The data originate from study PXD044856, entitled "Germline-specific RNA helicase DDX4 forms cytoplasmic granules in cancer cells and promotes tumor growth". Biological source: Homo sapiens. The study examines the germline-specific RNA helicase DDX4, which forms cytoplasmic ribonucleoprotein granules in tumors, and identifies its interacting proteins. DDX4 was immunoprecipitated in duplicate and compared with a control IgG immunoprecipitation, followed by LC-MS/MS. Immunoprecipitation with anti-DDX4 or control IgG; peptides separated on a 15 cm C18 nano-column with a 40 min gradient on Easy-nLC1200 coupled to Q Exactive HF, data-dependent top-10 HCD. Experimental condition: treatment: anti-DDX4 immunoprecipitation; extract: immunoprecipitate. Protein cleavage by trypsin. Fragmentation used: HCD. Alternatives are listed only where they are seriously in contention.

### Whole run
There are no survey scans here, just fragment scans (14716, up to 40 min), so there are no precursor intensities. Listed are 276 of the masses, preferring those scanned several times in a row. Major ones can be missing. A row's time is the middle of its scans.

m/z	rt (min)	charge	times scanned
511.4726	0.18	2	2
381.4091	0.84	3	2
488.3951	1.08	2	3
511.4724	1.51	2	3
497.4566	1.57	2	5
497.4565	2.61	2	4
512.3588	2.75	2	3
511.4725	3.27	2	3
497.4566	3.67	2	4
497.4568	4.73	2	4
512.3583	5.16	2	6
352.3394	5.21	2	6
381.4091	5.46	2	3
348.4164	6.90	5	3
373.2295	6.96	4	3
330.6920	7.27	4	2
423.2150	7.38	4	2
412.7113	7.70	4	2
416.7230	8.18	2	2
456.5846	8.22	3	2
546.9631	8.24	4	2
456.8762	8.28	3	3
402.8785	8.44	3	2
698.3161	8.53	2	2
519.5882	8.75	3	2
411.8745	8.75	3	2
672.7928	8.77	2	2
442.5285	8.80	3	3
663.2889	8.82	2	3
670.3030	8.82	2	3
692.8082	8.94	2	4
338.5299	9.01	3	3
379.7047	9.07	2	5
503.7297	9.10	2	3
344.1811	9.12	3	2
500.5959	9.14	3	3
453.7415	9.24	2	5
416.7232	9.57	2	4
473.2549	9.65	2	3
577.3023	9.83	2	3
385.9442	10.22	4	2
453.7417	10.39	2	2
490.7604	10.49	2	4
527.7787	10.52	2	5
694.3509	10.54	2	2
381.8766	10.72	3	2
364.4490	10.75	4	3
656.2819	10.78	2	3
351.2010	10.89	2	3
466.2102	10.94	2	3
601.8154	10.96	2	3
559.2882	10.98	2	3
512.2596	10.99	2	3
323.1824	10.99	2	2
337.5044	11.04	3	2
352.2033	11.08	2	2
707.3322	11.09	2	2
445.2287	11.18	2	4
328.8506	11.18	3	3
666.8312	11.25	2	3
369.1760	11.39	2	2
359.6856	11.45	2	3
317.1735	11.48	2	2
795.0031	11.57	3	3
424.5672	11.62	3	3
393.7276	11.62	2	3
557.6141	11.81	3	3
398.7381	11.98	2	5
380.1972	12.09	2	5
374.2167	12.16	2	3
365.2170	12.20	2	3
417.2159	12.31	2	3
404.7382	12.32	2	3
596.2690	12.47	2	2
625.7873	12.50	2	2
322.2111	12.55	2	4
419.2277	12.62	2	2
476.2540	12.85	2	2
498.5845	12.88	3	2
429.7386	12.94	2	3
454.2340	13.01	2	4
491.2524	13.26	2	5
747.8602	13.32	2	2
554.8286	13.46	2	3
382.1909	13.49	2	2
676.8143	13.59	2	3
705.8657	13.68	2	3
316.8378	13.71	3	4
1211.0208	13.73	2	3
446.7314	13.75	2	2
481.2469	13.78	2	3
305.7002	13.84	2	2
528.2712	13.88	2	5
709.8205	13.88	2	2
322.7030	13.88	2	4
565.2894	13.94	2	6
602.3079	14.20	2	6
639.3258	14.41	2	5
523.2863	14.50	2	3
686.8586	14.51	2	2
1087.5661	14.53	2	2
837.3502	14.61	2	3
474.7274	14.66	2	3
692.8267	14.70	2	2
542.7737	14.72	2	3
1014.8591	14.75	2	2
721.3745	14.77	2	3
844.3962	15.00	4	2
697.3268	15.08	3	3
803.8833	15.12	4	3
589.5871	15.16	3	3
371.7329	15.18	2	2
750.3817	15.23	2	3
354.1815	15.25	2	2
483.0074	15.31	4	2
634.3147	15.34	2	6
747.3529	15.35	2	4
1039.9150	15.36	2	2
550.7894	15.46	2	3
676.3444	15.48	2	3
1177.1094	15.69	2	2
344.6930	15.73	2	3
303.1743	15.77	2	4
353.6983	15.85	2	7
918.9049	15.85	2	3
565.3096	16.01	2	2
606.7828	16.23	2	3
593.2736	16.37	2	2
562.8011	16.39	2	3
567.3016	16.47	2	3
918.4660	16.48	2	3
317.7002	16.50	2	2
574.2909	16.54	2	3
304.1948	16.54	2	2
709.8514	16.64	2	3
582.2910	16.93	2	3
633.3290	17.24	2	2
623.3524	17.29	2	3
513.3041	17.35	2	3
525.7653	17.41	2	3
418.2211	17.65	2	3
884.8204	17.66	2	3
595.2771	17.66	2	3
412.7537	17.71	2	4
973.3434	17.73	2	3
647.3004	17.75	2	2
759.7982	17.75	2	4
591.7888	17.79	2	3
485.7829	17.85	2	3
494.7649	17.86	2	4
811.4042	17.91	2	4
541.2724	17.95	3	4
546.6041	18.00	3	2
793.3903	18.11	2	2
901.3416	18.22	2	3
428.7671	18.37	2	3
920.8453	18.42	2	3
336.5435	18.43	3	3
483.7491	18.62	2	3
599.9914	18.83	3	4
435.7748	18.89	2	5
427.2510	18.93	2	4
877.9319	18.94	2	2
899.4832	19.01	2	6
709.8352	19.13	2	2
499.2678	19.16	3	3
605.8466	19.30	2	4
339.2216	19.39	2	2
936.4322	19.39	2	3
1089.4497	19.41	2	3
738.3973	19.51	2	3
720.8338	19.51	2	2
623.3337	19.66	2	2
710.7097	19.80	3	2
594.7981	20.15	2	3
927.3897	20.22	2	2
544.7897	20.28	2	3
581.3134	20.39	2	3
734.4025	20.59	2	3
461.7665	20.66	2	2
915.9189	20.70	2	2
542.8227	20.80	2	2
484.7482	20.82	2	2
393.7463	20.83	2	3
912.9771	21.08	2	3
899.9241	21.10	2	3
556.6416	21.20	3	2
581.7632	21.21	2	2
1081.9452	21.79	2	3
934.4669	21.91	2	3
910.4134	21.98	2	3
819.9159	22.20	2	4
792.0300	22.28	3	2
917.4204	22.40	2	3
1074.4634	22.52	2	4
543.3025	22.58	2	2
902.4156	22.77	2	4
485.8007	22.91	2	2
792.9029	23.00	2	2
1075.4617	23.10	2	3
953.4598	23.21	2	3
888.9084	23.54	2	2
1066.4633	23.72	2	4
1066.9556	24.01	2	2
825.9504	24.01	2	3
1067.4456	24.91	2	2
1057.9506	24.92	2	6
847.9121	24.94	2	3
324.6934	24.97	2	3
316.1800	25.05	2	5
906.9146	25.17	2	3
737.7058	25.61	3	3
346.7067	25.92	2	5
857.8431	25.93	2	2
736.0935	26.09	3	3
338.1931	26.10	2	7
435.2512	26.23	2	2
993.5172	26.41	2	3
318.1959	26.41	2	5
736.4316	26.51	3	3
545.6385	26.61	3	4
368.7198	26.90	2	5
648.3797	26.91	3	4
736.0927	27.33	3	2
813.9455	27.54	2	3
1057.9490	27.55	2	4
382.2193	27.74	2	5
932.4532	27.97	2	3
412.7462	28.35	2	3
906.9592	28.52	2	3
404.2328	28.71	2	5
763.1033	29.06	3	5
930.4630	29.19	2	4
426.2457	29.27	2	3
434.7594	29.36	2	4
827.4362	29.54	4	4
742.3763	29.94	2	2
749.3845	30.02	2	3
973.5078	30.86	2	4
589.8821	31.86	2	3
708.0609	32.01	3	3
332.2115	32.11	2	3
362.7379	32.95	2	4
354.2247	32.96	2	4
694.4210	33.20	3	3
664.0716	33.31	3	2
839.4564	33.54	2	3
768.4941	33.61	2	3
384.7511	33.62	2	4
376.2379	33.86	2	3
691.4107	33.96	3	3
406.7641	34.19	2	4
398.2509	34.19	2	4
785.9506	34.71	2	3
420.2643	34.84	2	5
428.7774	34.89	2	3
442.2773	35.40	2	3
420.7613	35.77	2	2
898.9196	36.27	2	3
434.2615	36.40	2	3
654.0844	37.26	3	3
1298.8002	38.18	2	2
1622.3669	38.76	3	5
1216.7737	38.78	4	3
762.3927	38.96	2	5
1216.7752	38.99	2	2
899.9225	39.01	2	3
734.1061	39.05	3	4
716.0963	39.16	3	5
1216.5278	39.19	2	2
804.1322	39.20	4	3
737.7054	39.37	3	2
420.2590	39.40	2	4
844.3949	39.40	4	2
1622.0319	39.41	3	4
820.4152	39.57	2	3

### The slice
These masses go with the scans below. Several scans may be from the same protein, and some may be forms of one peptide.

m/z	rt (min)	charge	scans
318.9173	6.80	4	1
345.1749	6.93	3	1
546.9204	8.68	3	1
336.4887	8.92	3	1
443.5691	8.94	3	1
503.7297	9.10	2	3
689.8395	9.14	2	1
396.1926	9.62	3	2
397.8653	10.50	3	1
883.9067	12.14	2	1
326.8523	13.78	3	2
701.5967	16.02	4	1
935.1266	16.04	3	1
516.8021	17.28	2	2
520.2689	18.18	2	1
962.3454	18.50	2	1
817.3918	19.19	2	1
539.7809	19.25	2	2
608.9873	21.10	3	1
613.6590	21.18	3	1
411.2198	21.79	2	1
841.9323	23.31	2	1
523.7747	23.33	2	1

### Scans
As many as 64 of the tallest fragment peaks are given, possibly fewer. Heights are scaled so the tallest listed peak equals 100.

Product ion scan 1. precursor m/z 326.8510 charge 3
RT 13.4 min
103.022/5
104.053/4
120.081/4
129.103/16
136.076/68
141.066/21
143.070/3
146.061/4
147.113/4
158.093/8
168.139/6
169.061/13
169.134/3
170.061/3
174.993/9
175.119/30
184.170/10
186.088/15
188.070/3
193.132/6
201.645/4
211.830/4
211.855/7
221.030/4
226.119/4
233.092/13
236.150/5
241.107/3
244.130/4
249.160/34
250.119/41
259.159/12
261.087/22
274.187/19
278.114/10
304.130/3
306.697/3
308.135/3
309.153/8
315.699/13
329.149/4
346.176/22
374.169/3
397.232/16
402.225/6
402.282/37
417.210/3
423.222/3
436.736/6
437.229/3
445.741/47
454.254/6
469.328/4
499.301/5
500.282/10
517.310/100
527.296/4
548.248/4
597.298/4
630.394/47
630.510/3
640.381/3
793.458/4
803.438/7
Candidates:
#1 ANYIDKVR 85%
#2 ANYLDKVR 15%
Mass alone cannot separate the I and L versions.
From: Vimentin (VIM, P08670) (or a close relative)
Fragment ions for the first candidate: 175.119 is y_1, 274.187 is y_2, 402.282 is y_3, 201.645 is y_3++, 517.310 is y_4, 259.159 is y_4++, 630.394 is y_5, 315.699 is y_5++, 793.458 is y_6, 397.232 is y_6++, 454.254 is y_7++, 186.088 is b_2, 193.132 is y_3-NH3++, 499.301 is y_4-H2O, 500.282 is y_4-NH3, 306.697 is y_5-H2O++, 445.741 is y_7-NH3++, 169.061 is b_2-NH3, 158.093 is a_2, 244.130 is internal DK, 250.119 is internal NY-CO, 278.114 is internal NY, 136.076 is Y immonium

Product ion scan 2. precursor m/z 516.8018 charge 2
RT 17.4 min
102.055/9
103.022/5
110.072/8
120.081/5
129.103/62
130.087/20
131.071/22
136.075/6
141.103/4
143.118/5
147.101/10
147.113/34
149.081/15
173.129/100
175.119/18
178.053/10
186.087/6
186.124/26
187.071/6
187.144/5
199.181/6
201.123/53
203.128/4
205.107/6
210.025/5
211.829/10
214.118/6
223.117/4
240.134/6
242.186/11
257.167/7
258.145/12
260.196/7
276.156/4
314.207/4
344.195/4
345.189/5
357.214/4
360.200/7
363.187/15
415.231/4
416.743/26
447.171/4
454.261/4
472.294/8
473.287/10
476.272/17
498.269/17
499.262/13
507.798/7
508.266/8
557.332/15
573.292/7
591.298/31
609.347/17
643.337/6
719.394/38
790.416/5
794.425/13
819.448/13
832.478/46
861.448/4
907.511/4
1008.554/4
Candidates:
#1 SLLKDISQ[Deamidated]K 99%
From: Laminin subunit beta-1 (LAMB1, P07942)
Fragment ions: 147.113 is y_1, 276.156 is y_2, 363.187 is y_3, 476.272 is y_4, 591.298 is y_5, 719.394 is y_6, 360.200 is y_6++, 832.478 is y_7, 416.743 is y_7++, 473.287 is y_8++, 201.123 is b_2, 314.207 is b_3, 557.332 is b_5, 129.103 is y_1-H2O, 130.087 is y_1-NH3, 258.145 is y_2-H2O, 573.292 is y_5-H2O, 173.129 is a_2, 507.798 is precursor-H2O++, 242.186 is internal LK, 357.214 is internal LKD

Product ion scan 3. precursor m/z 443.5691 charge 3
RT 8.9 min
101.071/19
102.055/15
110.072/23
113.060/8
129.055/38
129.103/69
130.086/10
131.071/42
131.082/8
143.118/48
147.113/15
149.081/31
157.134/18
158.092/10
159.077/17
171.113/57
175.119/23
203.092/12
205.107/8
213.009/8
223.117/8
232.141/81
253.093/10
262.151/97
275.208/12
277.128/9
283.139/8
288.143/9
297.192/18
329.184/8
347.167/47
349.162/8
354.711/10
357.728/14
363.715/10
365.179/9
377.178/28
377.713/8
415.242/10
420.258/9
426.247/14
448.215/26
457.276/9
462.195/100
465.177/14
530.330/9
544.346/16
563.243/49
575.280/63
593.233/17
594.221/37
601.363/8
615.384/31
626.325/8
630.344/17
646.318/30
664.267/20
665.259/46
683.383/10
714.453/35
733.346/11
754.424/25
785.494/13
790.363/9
Candidates:
#1 KKGPGAGSALDDGR 99%
From: AP-2 complex subunit alpha-1 (AP2A1, O95782)
Fragment ions: 175.119 is y_1, 232.141 is y_2, 347.167 is y_3, 462.195 is y_4, 575.280 is y_5, 288.143 is y_5++, 646.318 is y_6, 733.346 is y_7, 790.363 is y_8, 129.103 is b_2++, 683.383 is b_8, 754.424 is b_9, 377.713 is b_9++, 158.092 is y_1-NH3, 297.192 is b_3-NH3, 283.139 is internal GPGA, 329.184 is internal GSAL

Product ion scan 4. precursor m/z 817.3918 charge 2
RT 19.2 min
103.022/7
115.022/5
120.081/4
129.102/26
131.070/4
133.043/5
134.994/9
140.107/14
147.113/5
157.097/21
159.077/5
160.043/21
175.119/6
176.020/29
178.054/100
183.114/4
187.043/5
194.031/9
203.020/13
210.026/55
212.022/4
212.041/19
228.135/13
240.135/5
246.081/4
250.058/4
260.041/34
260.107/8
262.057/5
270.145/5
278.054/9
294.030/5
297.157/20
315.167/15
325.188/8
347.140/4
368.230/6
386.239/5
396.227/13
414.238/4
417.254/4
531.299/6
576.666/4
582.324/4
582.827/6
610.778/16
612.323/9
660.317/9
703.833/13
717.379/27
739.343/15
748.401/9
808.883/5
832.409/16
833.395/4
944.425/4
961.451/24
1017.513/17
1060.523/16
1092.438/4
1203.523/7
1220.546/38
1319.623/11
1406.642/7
Candidates:
#1 GVASVC[Carbamidomethyl]VEDWNNRK 99%
Fragment ions: 147.113 is y_1, 417.254 is y_3, 531.299 is y_4, 717.379 is y_5, 832.409 is y_6, 961.451 is y_7, 1060.523 is y_8, 1220.546 is y_9, 610.778 is y_9++, 1319.623 is y_10, 660.317 is y_10++, 1406.642 is y_11, 703.833 is y_11++, 739.343 is y_12++, 157.097 is b_2, 228.135 is b_3, 315.167 is b_4, 414.238 is b_5, 944.425 is y_7-NH3, 1203.523 is y_9-NH3, 297.157 is b_4-H2O, 396.227 is b_5-H2O, 129.102 is a_2, 386.239 is a_5, 808.883 is precursor-NH3++, 159.077 is internal AS, 260.107 is internal VC[Carbamidomethyl], 347.140 is internal SVC[Carbamidomethyl], 133.043 is C(cam) immonium

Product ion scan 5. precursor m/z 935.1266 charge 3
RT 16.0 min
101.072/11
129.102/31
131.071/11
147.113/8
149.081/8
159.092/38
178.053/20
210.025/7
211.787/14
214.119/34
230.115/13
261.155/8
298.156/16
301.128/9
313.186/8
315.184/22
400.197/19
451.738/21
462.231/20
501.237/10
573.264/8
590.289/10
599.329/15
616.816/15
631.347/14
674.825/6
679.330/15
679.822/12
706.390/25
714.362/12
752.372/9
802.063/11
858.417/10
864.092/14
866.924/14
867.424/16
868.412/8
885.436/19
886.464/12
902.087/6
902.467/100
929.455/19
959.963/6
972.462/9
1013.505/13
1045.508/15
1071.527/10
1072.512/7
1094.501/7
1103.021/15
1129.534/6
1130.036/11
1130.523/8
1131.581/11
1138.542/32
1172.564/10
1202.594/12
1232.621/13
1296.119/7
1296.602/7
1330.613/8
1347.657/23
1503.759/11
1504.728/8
Candidates:
#1 VNWKADGNSVTQGVDTTQPSKQSNNK 99%
Fragment ions: 147.113 is y_1, 261.155 is y_2, 462.231 is y_4, 590.289 is y_5, 902.467 is y_8, 451.738 is y_8++, 1131.581 is y_10, 1232.621 is y_11, 616.816 is y_11++, 1347.657 is y_12, 1503.759 is y_14, 752.372 is y_14++, 866.924 is y_16++, 1045.508 is y_20++, 1103.021 is y_21++, 1138.542 is y_22++, 1202.594 is y_23++, 802.063 is y_23+++, 864.092 is y_24+++, 214.119 is b_2, 400.197 is b_3, 599.329 is b_5, 714.362 is b_6, 972.462 is b_9, 1071.527 is b_10, 1172.564 is b_11, 679.330 is b_13++, 129.102 is y_1-H2O, 573.264 is y_5-NH3, 1013.505 is y_9-NH3, 1330.613 is y_12-NH3, 858.417 is y_16-NH3++, 1094.501 is y_21-NH3++, 1129.534 is y_22-H2O++, 1130.036 is y_22-NH3++, 929.455 is precursor-NH3+++, 230.115 is internal TQ, 301.128 is internal NW, 313.186 is internal PSK, 315.184 is internal WK, 101.072 is Q immonium, 159.092 is W immonium, 867.424 is y_16++ M+1

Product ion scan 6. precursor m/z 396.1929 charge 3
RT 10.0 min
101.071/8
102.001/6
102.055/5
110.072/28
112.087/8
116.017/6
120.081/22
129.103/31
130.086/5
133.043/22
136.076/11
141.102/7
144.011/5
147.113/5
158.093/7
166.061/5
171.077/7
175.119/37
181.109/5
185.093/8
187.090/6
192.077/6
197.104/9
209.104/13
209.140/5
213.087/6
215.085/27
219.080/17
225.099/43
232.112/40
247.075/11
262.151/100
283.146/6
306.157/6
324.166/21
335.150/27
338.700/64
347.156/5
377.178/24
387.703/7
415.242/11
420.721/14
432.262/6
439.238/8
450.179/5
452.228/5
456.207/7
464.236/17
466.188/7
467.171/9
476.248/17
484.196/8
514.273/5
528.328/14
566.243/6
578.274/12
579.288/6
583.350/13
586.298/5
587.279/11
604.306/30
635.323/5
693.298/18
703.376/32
Candidates:
#1 C[Carbamidomethyl]VSHVQVDSR 99%
From: Tudor domain-containing protein 3 (TDRD3, Q9H7E2)
Fragment ions: 175.119 is y_1, 262.151 is y_2, 377.178 is y_3, 476.248 is y_4, 604.306 is y_5, 703.376 is y_6, 420.721 is y_7++, 464.236 is y_8++, 484.196 is b_4, 158.093 is y_1-NH3, 586.298 is y_5-H2O, 587.279 is y_5-NH3, 466.188 is b_4-H2O, 133.043 is a_1, 232.112 is a_2, 197.104 is internal SH-CO, 225.099 is internal SH, 306.157 is internal VSH-H2O, 324.166 is internal VSH, 452.228 is internal SHVQ, 101.071 is Q immonium, 110.072 is H immonium, 112.087 is R-NH3 immonium

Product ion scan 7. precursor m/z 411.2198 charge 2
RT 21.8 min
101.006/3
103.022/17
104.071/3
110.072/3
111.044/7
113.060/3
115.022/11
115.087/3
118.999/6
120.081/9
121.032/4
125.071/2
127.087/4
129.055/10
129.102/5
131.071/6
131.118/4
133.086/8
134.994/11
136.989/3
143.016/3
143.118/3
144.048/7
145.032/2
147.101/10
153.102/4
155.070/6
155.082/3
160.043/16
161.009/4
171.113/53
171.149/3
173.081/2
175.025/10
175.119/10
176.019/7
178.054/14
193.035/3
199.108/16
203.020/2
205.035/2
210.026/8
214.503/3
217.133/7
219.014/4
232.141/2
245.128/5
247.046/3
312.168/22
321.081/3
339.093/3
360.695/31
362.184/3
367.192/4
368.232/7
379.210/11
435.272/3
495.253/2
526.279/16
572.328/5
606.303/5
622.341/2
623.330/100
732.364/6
Candidates:
#1 TPPFFGR 99%
From: RNA-binding protein 14 (RBM14, Q96PK6)
Fragment ions: 175.119 is y_1, 232.141 is y_2, 379.210 is y_3, 526.279 is y_4, 623.330 is y_5, 312.168 is y_5++, 360.695 is y_6++, 199.108 is b_2, 362.184 is y_3-NH3, 606.303 is y_5-NH3, 171.113 is a_2, 217.133 is internal PF-CO, 245.128 is internal PF, 120.081 is F immonium

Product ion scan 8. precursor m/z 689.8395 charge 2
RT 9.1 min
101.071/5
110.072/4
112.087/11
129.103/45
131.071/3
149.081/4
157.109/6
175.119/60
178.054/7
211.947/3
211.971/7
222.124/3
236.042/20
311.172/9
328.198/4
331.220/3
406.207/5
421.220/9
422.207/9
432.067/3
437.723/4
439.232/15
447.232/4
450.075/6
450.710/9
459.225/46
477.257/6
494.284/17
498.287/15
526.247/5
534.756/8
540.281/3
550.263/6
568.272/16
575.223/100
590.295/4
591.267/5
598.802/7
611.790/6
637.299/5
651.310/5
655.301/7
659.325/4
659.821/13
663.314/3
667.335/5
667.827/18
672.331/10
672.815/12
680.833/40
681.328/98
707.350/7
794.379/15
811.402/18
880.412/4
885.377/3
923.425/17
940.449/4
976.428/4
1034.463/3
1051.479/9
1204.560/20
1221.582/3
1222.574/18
Candidates:
#1 [Gln->pyro-Glu]-QAKQESTEYRR 99%
From: Vimentin (VIM, P08670)
Fragment ions: 175.119 is y_1, 331.220 is y_2, 494.284 is y_3, 811.402 is y_6, 406.207 is y_6++, 940.449 is y_7, 534.756 is y_8++, 598.802 is y_9++, 311.172 is b_3, 439.232 is b_4, 568.272 is b_5, 655.301 is b_6, 1204.560 is b_10, 157.109 is y_1-H2O, 477.257 is y_3-NH3, 707.350 is y_5-NH3, 794.379 is y_6-NH3, 923.425 is y_7-NH3, 1051.479 is y_8-NH3, 526.247 is y_8-NH3++, 590.295 is y_9-NH3++, 421.220 is b_4-H2O, 422.207 is b_4-NH3, 550.263 is b_5-H2O, 637.299 is b_6-H2O, 540.281 is a_5, 680.833 is precursor-H2O++, 681.328 is precursor-NH3++, 328.198 is internal AKQ, 101.071 is Q immonium, 112.087 is R-NH3 immonium

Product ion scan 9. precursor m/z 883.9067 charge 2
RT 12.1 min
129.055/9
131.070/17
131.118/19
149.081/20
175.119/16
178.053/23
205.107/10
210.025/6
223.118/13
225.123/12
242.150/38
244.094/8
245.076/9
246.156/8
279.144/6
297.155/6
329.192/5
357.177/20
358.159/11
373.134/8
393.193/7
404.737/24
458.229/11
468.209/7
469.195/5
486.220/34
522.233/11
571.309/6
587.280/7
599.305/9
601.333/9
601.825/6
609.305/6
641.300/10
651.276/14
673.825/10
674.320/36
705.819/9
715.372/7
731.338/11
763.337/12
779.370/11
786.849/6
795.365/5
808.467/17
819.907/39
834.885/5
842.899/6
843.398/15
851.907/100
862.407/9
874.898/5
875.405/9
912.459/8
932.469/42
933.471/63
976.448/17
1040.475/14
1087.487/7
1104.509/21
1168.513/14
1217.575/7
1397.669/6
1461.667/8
Candidates:
#1 LQDEIQNM[Oxidation]KEEM[Oxidation]AR 99%
From: Vimentin (VIM, P08670)
Fragment ions: 175.119 is y_1, 246.156 is y_2, 393.193 is y_3, 522.233 is y_4, 651.276 is y_5, 779.370 is y_6, 1168.513 is y_9, 641.300 is y_10++, 705.819 is y_11++, 763.337 is y_12++, 242.150 is b_2, 357.177 is b_3, 486.220 is b_4, 599.305 is b_5, 329.192 is y_3-CH4SO, 587.280 is y_5-CH4SO, 715.372 is y_6-CH4SO, 862.407 is y_7-CH4SO, 976.448 is y_8-CH4SO, 1104.509 is y_9-CH4SO, 609.305 is y_10-CH4SO++, 673.825 is y_11-CH4SO++, 1461.667 is y_12-CH4SO, 731.338 is y_12-CH4SO++, 225.123 is b_2-NH3, 468.209 is b_4-H2O, 469.195 is b_4-NH3, 571.309 is a_5, 851.907 is precursor-CH4SO++, 874.898 is precursor-H2O++, 358.159 is internal DEI, 373.134 is internal QDE, 875.405 is precursor-H2O++ M+1

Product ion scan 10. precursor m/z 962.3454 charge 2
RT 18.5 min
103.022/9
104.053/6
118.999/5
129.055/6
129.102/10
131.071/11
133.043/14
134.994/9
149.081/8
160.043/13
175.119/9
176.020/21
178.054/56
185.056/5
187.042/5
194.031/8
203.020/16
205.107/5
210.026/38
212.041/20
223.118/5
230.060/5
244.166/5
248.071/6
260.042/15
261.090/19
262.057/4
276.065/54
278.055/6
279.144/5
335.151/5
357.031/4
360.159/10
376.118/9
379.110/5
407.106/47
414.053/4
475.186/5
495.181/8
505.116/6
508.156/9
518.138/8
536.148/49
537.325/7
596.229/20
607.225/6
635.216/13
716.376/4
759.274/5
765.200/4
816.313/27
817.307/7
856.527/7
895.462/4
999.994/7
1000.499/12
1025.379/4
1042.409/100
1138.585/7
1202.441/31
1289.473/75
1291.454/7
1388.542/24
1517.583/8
Candidates: no confident match

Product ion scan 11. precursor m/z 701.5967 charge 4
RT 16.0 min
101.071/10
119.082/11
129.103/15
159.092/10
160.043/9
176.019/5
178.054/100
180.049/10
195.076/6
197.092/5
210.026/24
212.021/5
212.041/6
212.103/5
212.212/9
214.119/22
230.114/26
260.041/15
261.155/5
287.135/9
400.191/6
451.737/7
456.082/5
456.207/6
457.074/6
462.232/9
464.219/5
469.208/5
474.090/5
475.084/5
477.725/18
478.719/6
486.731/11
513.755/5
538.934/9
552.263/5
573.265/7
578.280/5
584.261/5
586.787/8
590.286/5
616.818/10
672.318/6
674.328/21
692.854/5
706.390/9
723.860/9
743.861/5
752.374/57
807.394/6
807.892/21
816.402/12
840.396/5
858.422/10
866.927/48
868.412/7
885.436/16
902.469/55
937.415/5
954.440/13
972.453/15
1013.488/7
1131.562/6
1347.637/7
The same neutral mass as scan 5, in a different charge state and at about the same time. Recurring here: that scan's y_5, y_8, y_8++, y_10, y_11++, y_12, y_14++ and y_16++.
Candidates:
#1 VNWKADGNSVTQGVDTTQPSKQSNNK 99%
Fragment ions: 261.155 is y_2, 462.232 is y_4, 590.286 is y_5, 902.469 is y_8, 451.737 is y_8++, 1131.562 is y_10, 616.818 is y_11++, 1347.637 is y_12, 674.328 is y_12++, 723.860 is y_13++, 752.374 is y_14++, 816.402 is y_15++, 866.927 is y_16++, 578.280 is y_16+++, 214.119 is b_2, 400.191 is b_3, 885.436 is b_8, 972.453 is b_9, 486.731 is b_9++, 586.787 is b_11++, 129.103 is y_1-H2O, 573.265 is y_5-NH3, 287.135 is y_5-NH3++, 1013.488 is y_9-NH3, 743.861 is y_14-NH3++, 807.394 is y_15-H2O++, 807.892 is y_15-NH3++, 858.422 is y_16-NH3++, 197.092 is b_2-NH3, 954.440 is b_9-H2O, 477.725 is b_9-H2O++, 212.103 is internal TQ-H2O, 230.114 is internal TQ, 101.071 is Q immonium, 159.092 is W immonium

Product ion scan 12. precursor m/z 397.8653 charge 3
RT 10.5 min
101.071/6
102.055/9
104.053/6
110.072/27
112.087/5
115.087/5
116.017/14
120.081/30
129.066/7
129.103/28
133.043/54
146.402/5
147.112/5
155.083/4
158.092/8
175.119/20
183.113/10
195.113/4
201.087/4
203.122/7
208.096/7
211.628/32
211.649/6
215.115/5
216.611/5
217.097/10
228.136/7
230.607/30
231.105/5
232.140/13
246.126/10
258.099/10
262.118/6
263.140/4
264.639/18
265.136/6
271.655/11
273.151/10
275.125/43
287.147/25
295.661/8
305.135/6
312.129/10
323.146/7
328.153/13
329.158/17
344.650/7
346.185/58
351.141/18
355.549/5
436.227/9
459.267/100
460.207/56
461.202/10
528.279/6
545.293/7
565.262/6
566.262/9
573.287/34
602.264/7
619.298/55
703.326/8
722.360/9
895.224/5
Candidates:
#1 HHANLC[Carbamidomethyl]LNGR 99%
From: Fibrillin-2 (FBN2, P35556)
Fragment ions: 175.119 is y_1, 232.140 is y_2, 346.185 is y_3, 459.267 is y_4, 619.298 is y_5, 275.125 is b_2, 460.207 is b_4, 230.607 is b_4++, 573.287 is b_5, 287.147 is b_5++, 158.092 is y_1-NH3, 215.115 is y_2-NH3, 329.158 is y_3-NH3, 328.153 is b_3-H2O, 545.293 is a_5, 228.136 is internal NL, 323.146 is internal HAN, 110.072 is H immonium, 112.087 is R-NH3 immonium, 133.043 is C(cam) immonium

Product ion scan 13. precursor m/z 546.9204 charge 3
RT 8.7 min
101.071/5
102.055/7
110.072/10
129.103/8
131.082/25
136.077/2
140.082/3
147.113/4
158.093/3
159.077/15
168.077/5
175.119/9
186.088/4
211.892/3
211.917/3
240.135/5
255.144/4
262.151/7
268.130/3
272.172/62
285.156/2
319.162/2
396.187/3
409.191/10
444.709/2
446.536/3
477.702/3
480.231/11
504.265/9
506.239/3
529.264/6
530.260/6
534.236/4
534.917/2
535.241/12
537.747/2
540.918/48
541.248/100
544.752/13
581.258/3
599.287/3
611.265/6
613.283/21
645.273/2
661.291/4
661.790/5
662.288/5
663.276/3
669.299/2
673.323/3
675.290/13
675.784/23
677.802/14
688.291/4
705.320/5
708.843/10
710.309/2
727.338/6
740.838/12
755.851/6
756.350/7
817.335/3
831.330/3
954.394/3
Candidates:
#1 QGVEHEASRDEEPR 99%
From: Ly6/PLAUR domain-containing protein 3 (LYPD3, O95274)
Fragment ions: 175.119 is y_1, 272.172 is y_2, 530.260 is y_4, 444.709 is y_7++, 480.231 is y_8++, 544.752 is y_9++, 613.283 is y_10++, 677.802 is y_11++, 727.338 is y_12++, 755.851 is y_13++, 186.088 is b_2, 285.156 is b_3, 255.144 is y_2-NH3, 168.077 is b_2-H2O, 268.130 is b_3-NH3, 396.187 is b_4-H2O, 534.236 is b_5-NH3, 662.288 is b_6-H2O, 663.276 is b_6-NH3, 611.265 is b_11-NH3++, 675.290 is b_12-H2O++, 675.784 is b_12-NH3++, 101.071 is a_1, 158.093 is a_2, 540.918 is precursor-H2O+++, 541.248 is precursor-NH3+++, 131.082 is internal AS-CO, 159.077 is internal AS, 102.055 is E immonium, 110.072 is H immonium, 756.350 is y_13++ M+1

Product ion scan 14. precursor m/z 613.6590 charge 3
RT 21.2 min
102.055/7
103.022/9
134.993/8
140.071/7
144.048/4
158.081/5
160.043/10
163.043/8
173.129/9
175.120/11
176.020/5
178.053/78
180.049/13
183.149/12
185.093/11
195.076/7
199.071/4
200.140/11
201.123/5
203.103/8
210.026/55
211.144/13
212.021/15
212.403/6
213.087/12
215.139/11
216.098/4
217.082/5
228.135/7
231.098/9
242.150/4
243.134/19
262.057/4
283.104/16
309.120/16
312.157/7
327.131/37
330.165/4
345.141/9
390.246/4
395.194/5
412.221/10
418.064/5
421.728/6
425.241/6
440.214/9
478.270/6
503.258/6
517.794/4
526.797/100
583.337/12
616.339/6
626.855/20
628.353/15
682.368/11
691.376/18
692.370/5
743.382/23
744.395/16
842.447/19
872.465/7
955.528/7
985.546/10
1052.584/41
Candidates: none found

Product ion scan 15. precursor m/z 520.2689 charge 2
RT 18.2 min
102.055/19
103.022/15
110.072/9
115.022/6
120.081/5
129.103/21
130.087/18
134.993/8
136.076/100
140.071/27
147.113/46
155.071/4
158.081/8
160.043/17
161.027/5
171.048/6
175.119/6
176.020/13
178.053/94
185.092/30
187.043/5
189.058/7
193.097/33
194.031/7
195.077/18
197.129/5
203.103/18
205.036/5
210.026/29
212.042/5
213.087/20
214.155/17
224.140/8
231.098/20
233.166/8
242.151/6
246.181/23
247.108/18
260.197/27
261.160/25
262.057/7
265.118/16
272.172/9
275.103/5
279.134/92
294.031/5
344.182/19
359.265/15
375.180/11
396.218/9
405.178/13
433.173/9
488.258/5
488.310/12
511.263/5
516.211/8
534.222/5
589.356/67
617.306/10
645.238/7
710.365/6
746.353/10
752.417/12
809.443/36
Candidates:
#1 ETGYTELVK 99%
From: Aspartyl/asparaginyl beta-hydroxylase (ASPH, Q12797)
Fragment ions: 147.113 is y_1, 246.181 is y_2, 359.265 is y_3, 488.310 is y_4, 589.356 is y_5, 752.417 is y_6, 809.443 is y_7, 231.098 is b_2, 129.103 is y_1-H2O, 130.087 is y_1-NH3, 396.218 is y_7-H2O++, 213.087 is b_2-H2O, 433.173 is b_4-H2O, 534.222 is b_5-H2O, 102.055 is a_1, 203.103 is a_2, 511.263 is precursor-H2O++, 344.182 is internal TEL, 136.076 is Y immonium

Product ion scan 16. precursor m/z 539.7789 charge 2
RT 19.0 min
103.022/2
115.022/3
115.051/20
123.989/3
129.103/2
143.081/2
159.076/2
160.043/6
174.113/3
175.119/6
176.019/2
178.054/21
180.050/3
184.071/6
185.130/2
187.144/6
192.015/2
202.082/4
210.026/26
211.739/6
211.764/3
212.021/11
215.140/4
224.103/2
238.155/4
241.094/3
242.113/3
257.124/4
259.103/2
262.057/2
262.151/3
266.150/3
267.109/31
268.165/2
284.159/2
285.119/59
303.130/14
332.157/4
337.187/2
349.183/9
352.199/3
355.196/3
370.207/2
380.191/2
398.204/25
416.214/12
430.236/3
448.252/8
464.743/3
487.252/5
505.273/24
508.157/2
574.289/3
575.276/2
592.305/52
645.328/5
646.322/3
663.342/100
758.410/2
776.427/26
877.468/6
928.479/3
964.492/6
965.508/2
Candidates:
#1 [Carbamyl]-ASTLASGVSSR 90%
Fragment ions: 175.119 is y_1, 262.151 is y_2, 349.183 is y_3, 448.252 is y_4, 505.273 is y_5, 592.305 is y_6, 663.342 is y_7, 776.427 is y_8, 877.468 is y_9, 115.051 is b_1, 202.082 is b_2, 303.130 is b_3, 416.214 is b_4, 487.252 is b_5, 574.289 is b_6, 332.157 is y_3-NH3, 575.276 is y_6-NH3, 645.328 is y_7-H2O, 646.322 is y_7-NH3, 758.410 is y_8-H2O, 184.071 is b_2-H2O, 285.119 is b_3-H2O, 398.204 is b_4-H2O, 159.076 is internal AS, 185.130 is internal LA, 187.144 is internal TL-CO, 215.140 is internal TL

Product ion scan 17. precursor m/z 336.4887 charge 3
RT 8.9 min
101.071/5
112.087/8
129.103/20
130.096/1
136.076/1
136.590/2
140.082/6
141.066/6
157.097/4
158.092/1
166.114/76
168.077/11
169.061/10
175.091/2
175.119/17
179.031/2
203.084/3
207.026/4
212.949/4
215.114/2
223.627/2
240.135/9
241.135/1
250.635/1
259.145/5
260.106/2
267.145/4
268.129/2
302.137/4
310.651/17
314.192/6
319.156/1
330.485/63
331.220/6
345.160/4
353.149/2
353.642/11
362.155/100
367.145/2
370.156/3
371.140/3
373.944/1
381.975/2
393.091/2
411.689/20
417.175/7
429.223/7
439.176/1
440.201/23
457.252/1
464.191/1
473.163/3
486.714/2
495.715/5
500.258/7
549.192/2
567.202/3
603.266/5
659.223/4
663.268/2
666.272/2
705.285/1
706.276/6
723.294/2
Candidates:
#1 QGVCCADRR 99%
From: Progranulin (GRN, P28799)
Fragment ions: 175.119 is y_1, 331.220 is y_2, 166.114 is y_2++, 223.627 is y_3++, 259.145 is y_4++, 310.651 is y_5++, 362.155 is y_6++, 411.689 is y_7++, 440.201 is y_8++, 417.175 is b_8++, 314.192 is y_2-NH3, 429.223 is y_3-NH3, 215.114 is y_3-NH3++, 500.258 is y_4-NH3, 250.635 is y_4-NH3++, 603.266 is y_5-NH3, 302.137 is y_5-NH3++, 706.276 is y_6-NH3, 353.149 is y_6-H2O++, 353.642 is y_6-NH3++, 168.077 is b_2-H2O, 169.061 is b_2-NH3, 267.145 is b_3-H2O, 268.129 is b_3-NH3, 370.156 is b_4-H2O, 371.140 is b_4-NH3, 473.163 is b_5-H2O, 659.223 is b_7-H2O, 101.071 is a_1, 158.092 is a_2, 330.485 is precursor-H2O+++, 129.103 is internal GV-CO, 157.097 is internal GV, 175.091 is internal VC-CO, 179.031 is internal CC-CO, 203.084 is internal VC, 207.026 is internal CC, 260.106 is internal GVC, 393.091 is internal CCAD, 112.087 is R-NH3 immonium

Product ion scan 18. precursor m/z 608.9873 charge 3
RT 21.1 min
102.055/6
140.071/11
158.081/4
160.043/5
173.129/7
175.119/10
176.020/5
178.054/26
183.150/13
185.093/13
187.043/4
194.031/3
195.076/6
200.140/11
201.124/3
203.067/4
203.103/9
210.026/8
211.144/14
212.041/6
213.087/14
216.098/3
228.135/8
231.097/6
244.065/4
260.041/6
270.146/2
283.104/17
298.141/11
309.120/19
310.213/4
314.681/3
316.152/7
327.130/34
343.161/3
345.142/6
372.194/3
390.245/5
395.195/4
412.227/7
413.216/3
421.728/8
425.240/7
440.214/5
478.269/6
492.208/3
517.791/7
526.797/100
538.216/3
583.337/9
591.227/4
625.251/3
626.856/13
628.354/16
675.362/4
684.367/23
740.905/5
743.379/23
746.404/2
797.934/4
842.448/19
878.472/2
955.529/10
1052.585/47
Candidates:
#1 ETNLDSLPLVDTHSKR 99%
From: Vimentin (VIM, P08670)
Fragment ions: 175.119 is y_1, 390.245 is y_3, 628.354 is y_5, 314.681 is y_5++, 743.379 is y_6, 372.194 is y_6++, 842.448 is y_7, 421.728 is y_7++, 955.529 is y_8, 478.269 is y_8++, 1052.585 is y_9, 526.797 is y_9++, 583.337 is y_10++, 626.856 is y_11++, 684.367 is y_12++, 740.905 is y_13++, 797.934 is y_14++, 231.097 is b_2, 345.142 is b_3, 413.216 is y_7-NH3++, 517.791 is y_9-H2O++, 675.362 is y_12-H2O++, 213.087 is b_2-H2O, 327.130 is b_3-H2O, 440.214 is b_4-H2O, 102.055 is a_1, 203.103 is a_2, 173.129 is internal SL-CO, 183.150 is internal LP-CO, 200.140 is internal NL-CO, 201.124 is internal SL, 203.067 is internal DS, 211.144 is internal LP, 216.098 is internal TN, 228.135 is internal NL, 298.141 is internal LDS-H2O, 310.213 is internal PLV, 316.152 is internal LDS, 343.161 is internal NLD, 425.240 is internal PLVD

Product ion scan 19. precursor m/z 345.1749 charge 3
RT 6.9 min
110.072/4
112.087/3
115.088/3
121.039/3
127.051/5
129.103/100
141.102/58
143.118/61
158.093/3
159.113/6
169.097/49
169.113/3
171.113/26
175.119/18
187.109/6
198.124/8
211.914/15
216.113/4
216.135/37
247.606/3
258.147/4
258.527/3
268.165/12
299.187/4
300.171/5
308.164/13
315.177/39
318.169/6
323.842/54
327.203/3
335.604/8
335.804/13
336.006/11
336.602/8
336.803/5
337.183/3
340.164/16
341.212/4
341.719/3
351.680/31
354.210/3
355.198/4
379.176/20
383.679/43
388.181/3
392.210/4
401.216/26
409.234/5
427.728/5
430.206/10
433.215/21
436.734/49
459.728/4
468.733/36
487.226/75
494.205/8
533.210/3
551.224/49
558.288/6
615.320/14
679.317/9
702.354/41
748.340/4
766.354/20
Candidates:
#1 PAVSKGDGM[Oxidation]R 99%
From: AP-2 complex subunit alpha-1 (AP2A1, O95782) (or a close relative)
Fragment ions: 175.119 is y_1, 379.176 is y_3, 494.205 is y_4, 247.606 is y_4++, 551.224 is y_5, 679.317 is y_6, 340.164 is y_6++, 766.354 is y_7, 383.679 is y_7++, 433.215 is y_8++, 468.733 is y_9++, 169.097 is b_2, 268.165 is b_3, 355.198 is b_4, 430.206 is b_9++, 158.093 is y_1-NH3, 315.177 is y_3-CH4SO, 487.226 is y_5-CH4SO, 533.210 is y_5-H2O, 615.320 is y_6-CH4SO, 308.164 is y_6-CH4SO++, 702.354 is y_7-CH4SO, 748.340 is y_7-H2O, 351.680 is y_7-CH4SO++, 401.216 is y_8-CH4SO++, 436.734 is y_9-CH4SO++, 459.728 is y_9-H2O++, 337.183 is b_4-H2O, 141.102 is a_2, 327.203 is a_4, 323.842 is precursor-CH4SO+++, 258.147 is internal AVS, 388.181 is internal SKGD, 112.087 is R-NH3 immonium

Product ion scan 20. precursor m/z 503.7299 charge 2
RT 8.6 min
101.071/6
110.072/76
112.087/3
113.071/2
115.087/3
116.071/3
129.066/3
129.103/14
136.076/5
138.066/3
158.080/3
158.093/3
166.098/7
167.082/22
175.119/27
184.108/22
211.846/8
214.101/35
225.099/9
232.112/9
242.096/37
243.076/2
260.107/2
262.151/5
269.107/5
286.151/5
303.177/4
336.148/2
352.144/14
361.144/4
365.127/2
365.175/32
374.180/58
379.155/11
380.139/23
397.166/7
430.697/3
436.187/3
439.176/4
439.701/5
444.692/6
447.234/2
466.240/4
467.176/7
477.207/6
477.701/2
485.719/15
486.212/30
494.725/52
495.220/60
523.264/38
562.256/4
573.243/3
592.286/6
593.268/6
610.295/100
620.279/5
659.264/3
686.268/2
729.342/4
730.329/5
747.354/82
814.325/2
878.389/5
Candidates:
#1 QMHSGYQR 99%
From: RNA-binding protein 14 (RBM14, Q96PK6)
Fragment ions: 175.119 is y_1, 303.177 is y_2, 466.240 is y_3, 523.264 is y_4, 610.295 is y_5, 747.354 is y_6, 374.180 is y_6++, 878.389 is y_7, 439.701 is y_7++, 260.107 is b_2, 397.166 is b_3, 158.093 is y_1-NH3, 286.151 is y_2-NH3, 592.286 is y_5-H2O, 593.268 is y_5-NH3, 729.342 is y_6-H2O, 730.329 is y_6-NH3, 365.175 is y_6-H2O++, 430.697 is y_7-H2O++, 242.096 is b_2-H2O, 379.155 is b_3-H2O, 380.139 is b_3-NH3, 467.176 is b_4-NH3, 686.268 is b_6-H2O, 814.325 is b_7-H2O, 101.071 is a_1, 232.112 is a_2, 494.725 is precursor-H2O++, 495.220 is precursor-NH3++, 225.099 is internal HS, 269.107 is internal MH, 110.072 is H immonium, 112.087 is R-NH3 immonium, 136.076 is Y immonium

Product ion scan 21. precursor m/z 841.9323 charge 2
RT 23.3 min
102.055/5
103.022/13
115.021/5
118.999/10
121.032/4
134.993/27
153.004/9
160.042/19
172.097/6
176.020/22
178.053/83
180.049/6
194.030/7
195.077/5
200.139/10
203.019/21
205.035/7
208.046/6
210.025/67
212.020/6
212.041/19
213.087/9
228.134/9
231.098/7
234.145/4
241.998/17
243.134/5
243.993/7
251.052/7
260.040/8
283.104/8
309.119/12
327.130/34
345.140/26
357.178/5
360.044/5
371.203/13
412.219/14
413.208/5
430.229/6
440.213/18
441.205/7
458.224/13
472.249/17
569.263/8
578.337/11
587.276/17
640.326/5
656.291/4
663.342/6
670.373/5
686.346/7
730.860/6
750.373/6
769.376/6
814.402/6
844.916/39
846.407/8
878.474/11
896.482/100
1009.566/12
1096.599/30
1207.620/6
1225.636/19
Candidates: no peptide assigned

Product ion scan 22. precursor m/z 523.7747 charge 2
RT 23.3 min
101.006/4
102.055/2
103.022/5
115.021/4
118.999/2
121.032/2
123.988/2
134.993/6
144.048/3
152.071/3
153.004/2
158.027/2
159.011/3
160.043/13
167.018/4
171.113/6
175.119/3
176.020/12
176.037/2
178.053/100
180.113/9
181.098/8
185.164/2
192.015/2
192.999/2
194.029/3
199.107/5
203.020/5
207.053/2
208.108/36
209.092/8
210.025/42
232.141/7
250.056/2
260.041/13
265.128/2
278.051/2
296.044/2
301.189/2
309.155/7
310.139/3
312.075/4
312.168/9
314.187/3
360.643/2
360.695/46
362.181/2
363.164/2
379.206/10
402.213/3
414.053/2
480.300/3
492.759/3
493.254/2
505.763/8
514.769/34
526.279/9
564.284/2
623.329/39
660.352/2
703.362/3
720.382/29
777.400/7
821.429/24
Relative to scan 7, this peptide measures about 225.11 Da heavier. Shared peaks include that scan's y_1, y_2, y_3, y_4, y_5, y_5++ and y_6++.
Candidates:
#1 QPTPPFFGR 99%
From: RNA-binding protein 14 (RBM14, Q96PK6)
Fragment ions: 175.119 is y_1, 232.141 is y_2, 379.206 is y_3, 526.279 is y_4, 623.329 is y_5, 312.168 is y_5++, 720.382 is y_6, 360.695 is y_6++, 821.429 is y_7, 362.181 is y_3-NH3, 703.362 is y_6-NH3, 402.213 is y_7-H2O++, 208.108 is b_2-H2O, 209.092 is b_2-NH3, 309.155 is b_3-H2O, 310.139 is b_3-NH3, 514.769 is precursor-H2O++, 171.113 is internal PT-CO, 181.098 is internal PT-H2O, 199.107 is internal PT

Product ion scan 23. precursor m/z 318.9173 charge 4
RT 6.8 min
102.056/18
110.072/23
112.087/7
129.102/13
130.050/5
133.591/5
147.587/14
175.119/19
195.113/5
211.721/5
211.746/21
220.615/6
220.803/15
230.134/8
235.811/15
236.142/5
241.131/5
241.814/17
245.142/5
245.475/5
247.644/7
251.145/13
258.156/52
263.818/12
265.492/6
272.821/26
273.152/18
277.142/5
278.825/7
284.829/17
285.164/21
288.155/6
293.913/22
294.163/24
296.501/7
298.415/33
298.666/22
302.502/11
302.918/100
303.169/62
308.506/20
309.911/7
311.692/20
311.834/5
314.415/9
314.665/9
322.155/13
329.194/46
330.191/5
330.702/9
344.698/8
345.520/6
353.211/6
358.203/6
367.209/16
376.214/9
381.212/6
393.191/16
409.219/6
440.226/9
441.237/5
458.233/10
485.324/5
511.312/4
Candidates:
#1 HRISKEEAM[Oxidation]R 99%
From: Large ribosomal subunit protein uL5 (RPL11, P62913)
Fragment ions: 175.119 is y_1, 322.155 is y_2, 393.191 is y_3, 294.163 is b_2, 147.587 is b_2++, 247.644 is b_4++, 311.692 is b_5++, 376.214 is b_6++, 251.145 is b_6+++, 258.156 is y_2-CH4SO, 329.194 is y_3-CH4SO, 458.233 is y_4-CH4SO, 277.142 is b_2-NH3, 367.209 is b_6-H2O++, 302.918 is precursor-CH4SO++++, 314.415 is precursor-H2O++++, 314.665 is precursor-NH3++++, 102.056 is E immonium, 110.072 is H immonium, 112.087 is R-NH3 immonium, 303.169 is precursor-CH4SO++++ M+1

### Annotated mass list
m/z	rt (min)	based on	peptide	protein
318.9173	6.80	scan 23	HRISKEEAM[Oxidation]R	RPL11
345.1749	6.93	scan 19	PAVSKGDGM[Oxidation]R	AP2A1 (or a close relative)
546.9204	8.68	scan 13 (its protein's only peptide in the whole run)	QGVEHEASRDEEPR	LYPD3 (rests on one peptide)
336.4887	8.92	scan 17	QGVCCADRR	GRN
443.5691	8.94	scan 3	KKGPGAGSALDDGR	AP2A1
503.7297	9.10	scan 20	QMHSGYQR	RBM14
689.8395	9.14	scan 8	[Gln->pyro-Glu]-QAKQESTEYRR	VIM
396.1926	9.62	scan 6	C[Carbamidomethyl]VSHVQVDSR	TDRD3
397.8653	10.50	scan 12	HHANLC[Carbamidomethyl]LNGR	FBN2
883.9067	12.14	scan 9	LQDEIQNM[Oxidation]KEEM[Oxidation]AR	VIM
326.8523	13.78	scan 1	ANYIDKVR	VIM (or a close relative)
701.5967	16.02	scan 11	VNWKADGNSVTQGVDTTQPSKQSNNK	-
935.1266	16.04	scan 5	VNWKADGNSVTQGVDTTQPSKQSNNK	-
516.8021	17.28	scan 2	SLLKDISQ[Deamidated]K	LAMB1
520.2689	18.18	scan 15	ETGYTELVK	ASPH
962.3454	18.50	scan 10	unknown	-
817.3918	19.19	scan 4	GVASVC[Carbamidomethyl]VEDWNNRK	-
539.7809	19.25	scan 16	[Carbamyl]-ASTLASGVSSR	-
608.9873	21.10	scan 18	ETNLDSLPLVDTHSKR	VIM
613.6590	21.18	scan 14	unknown	-
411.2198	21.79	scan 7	TPPFFGR	RBM14
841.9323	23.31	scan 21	unknown	-
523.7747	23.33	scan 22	QPTPPFFGR	RBM14

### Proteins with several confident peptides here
- Scans 1, 8, 9 and 18: 4 peptides of Vimentin (VIM, P08670). These scans cover residues 115-122, 311-321, 365-378 and 425-440 of its 466 residues. 1 of the peptides could also come from a close relative.
- Scans 3 and 19: 2 peptides of AP-2 complex subunit alpha-1 (AP2A1, O95782). These scans cover residues 2-11 and 619-632 of its 977 residues. 1 of the peptides could also come from a close relative.
- Scans 7, 20 and 22: 3 peptides of RNA-binding protein 14 (RBM14, Q96PK6). These scans cover residues 204-212 and 660-667 of its 669 residues.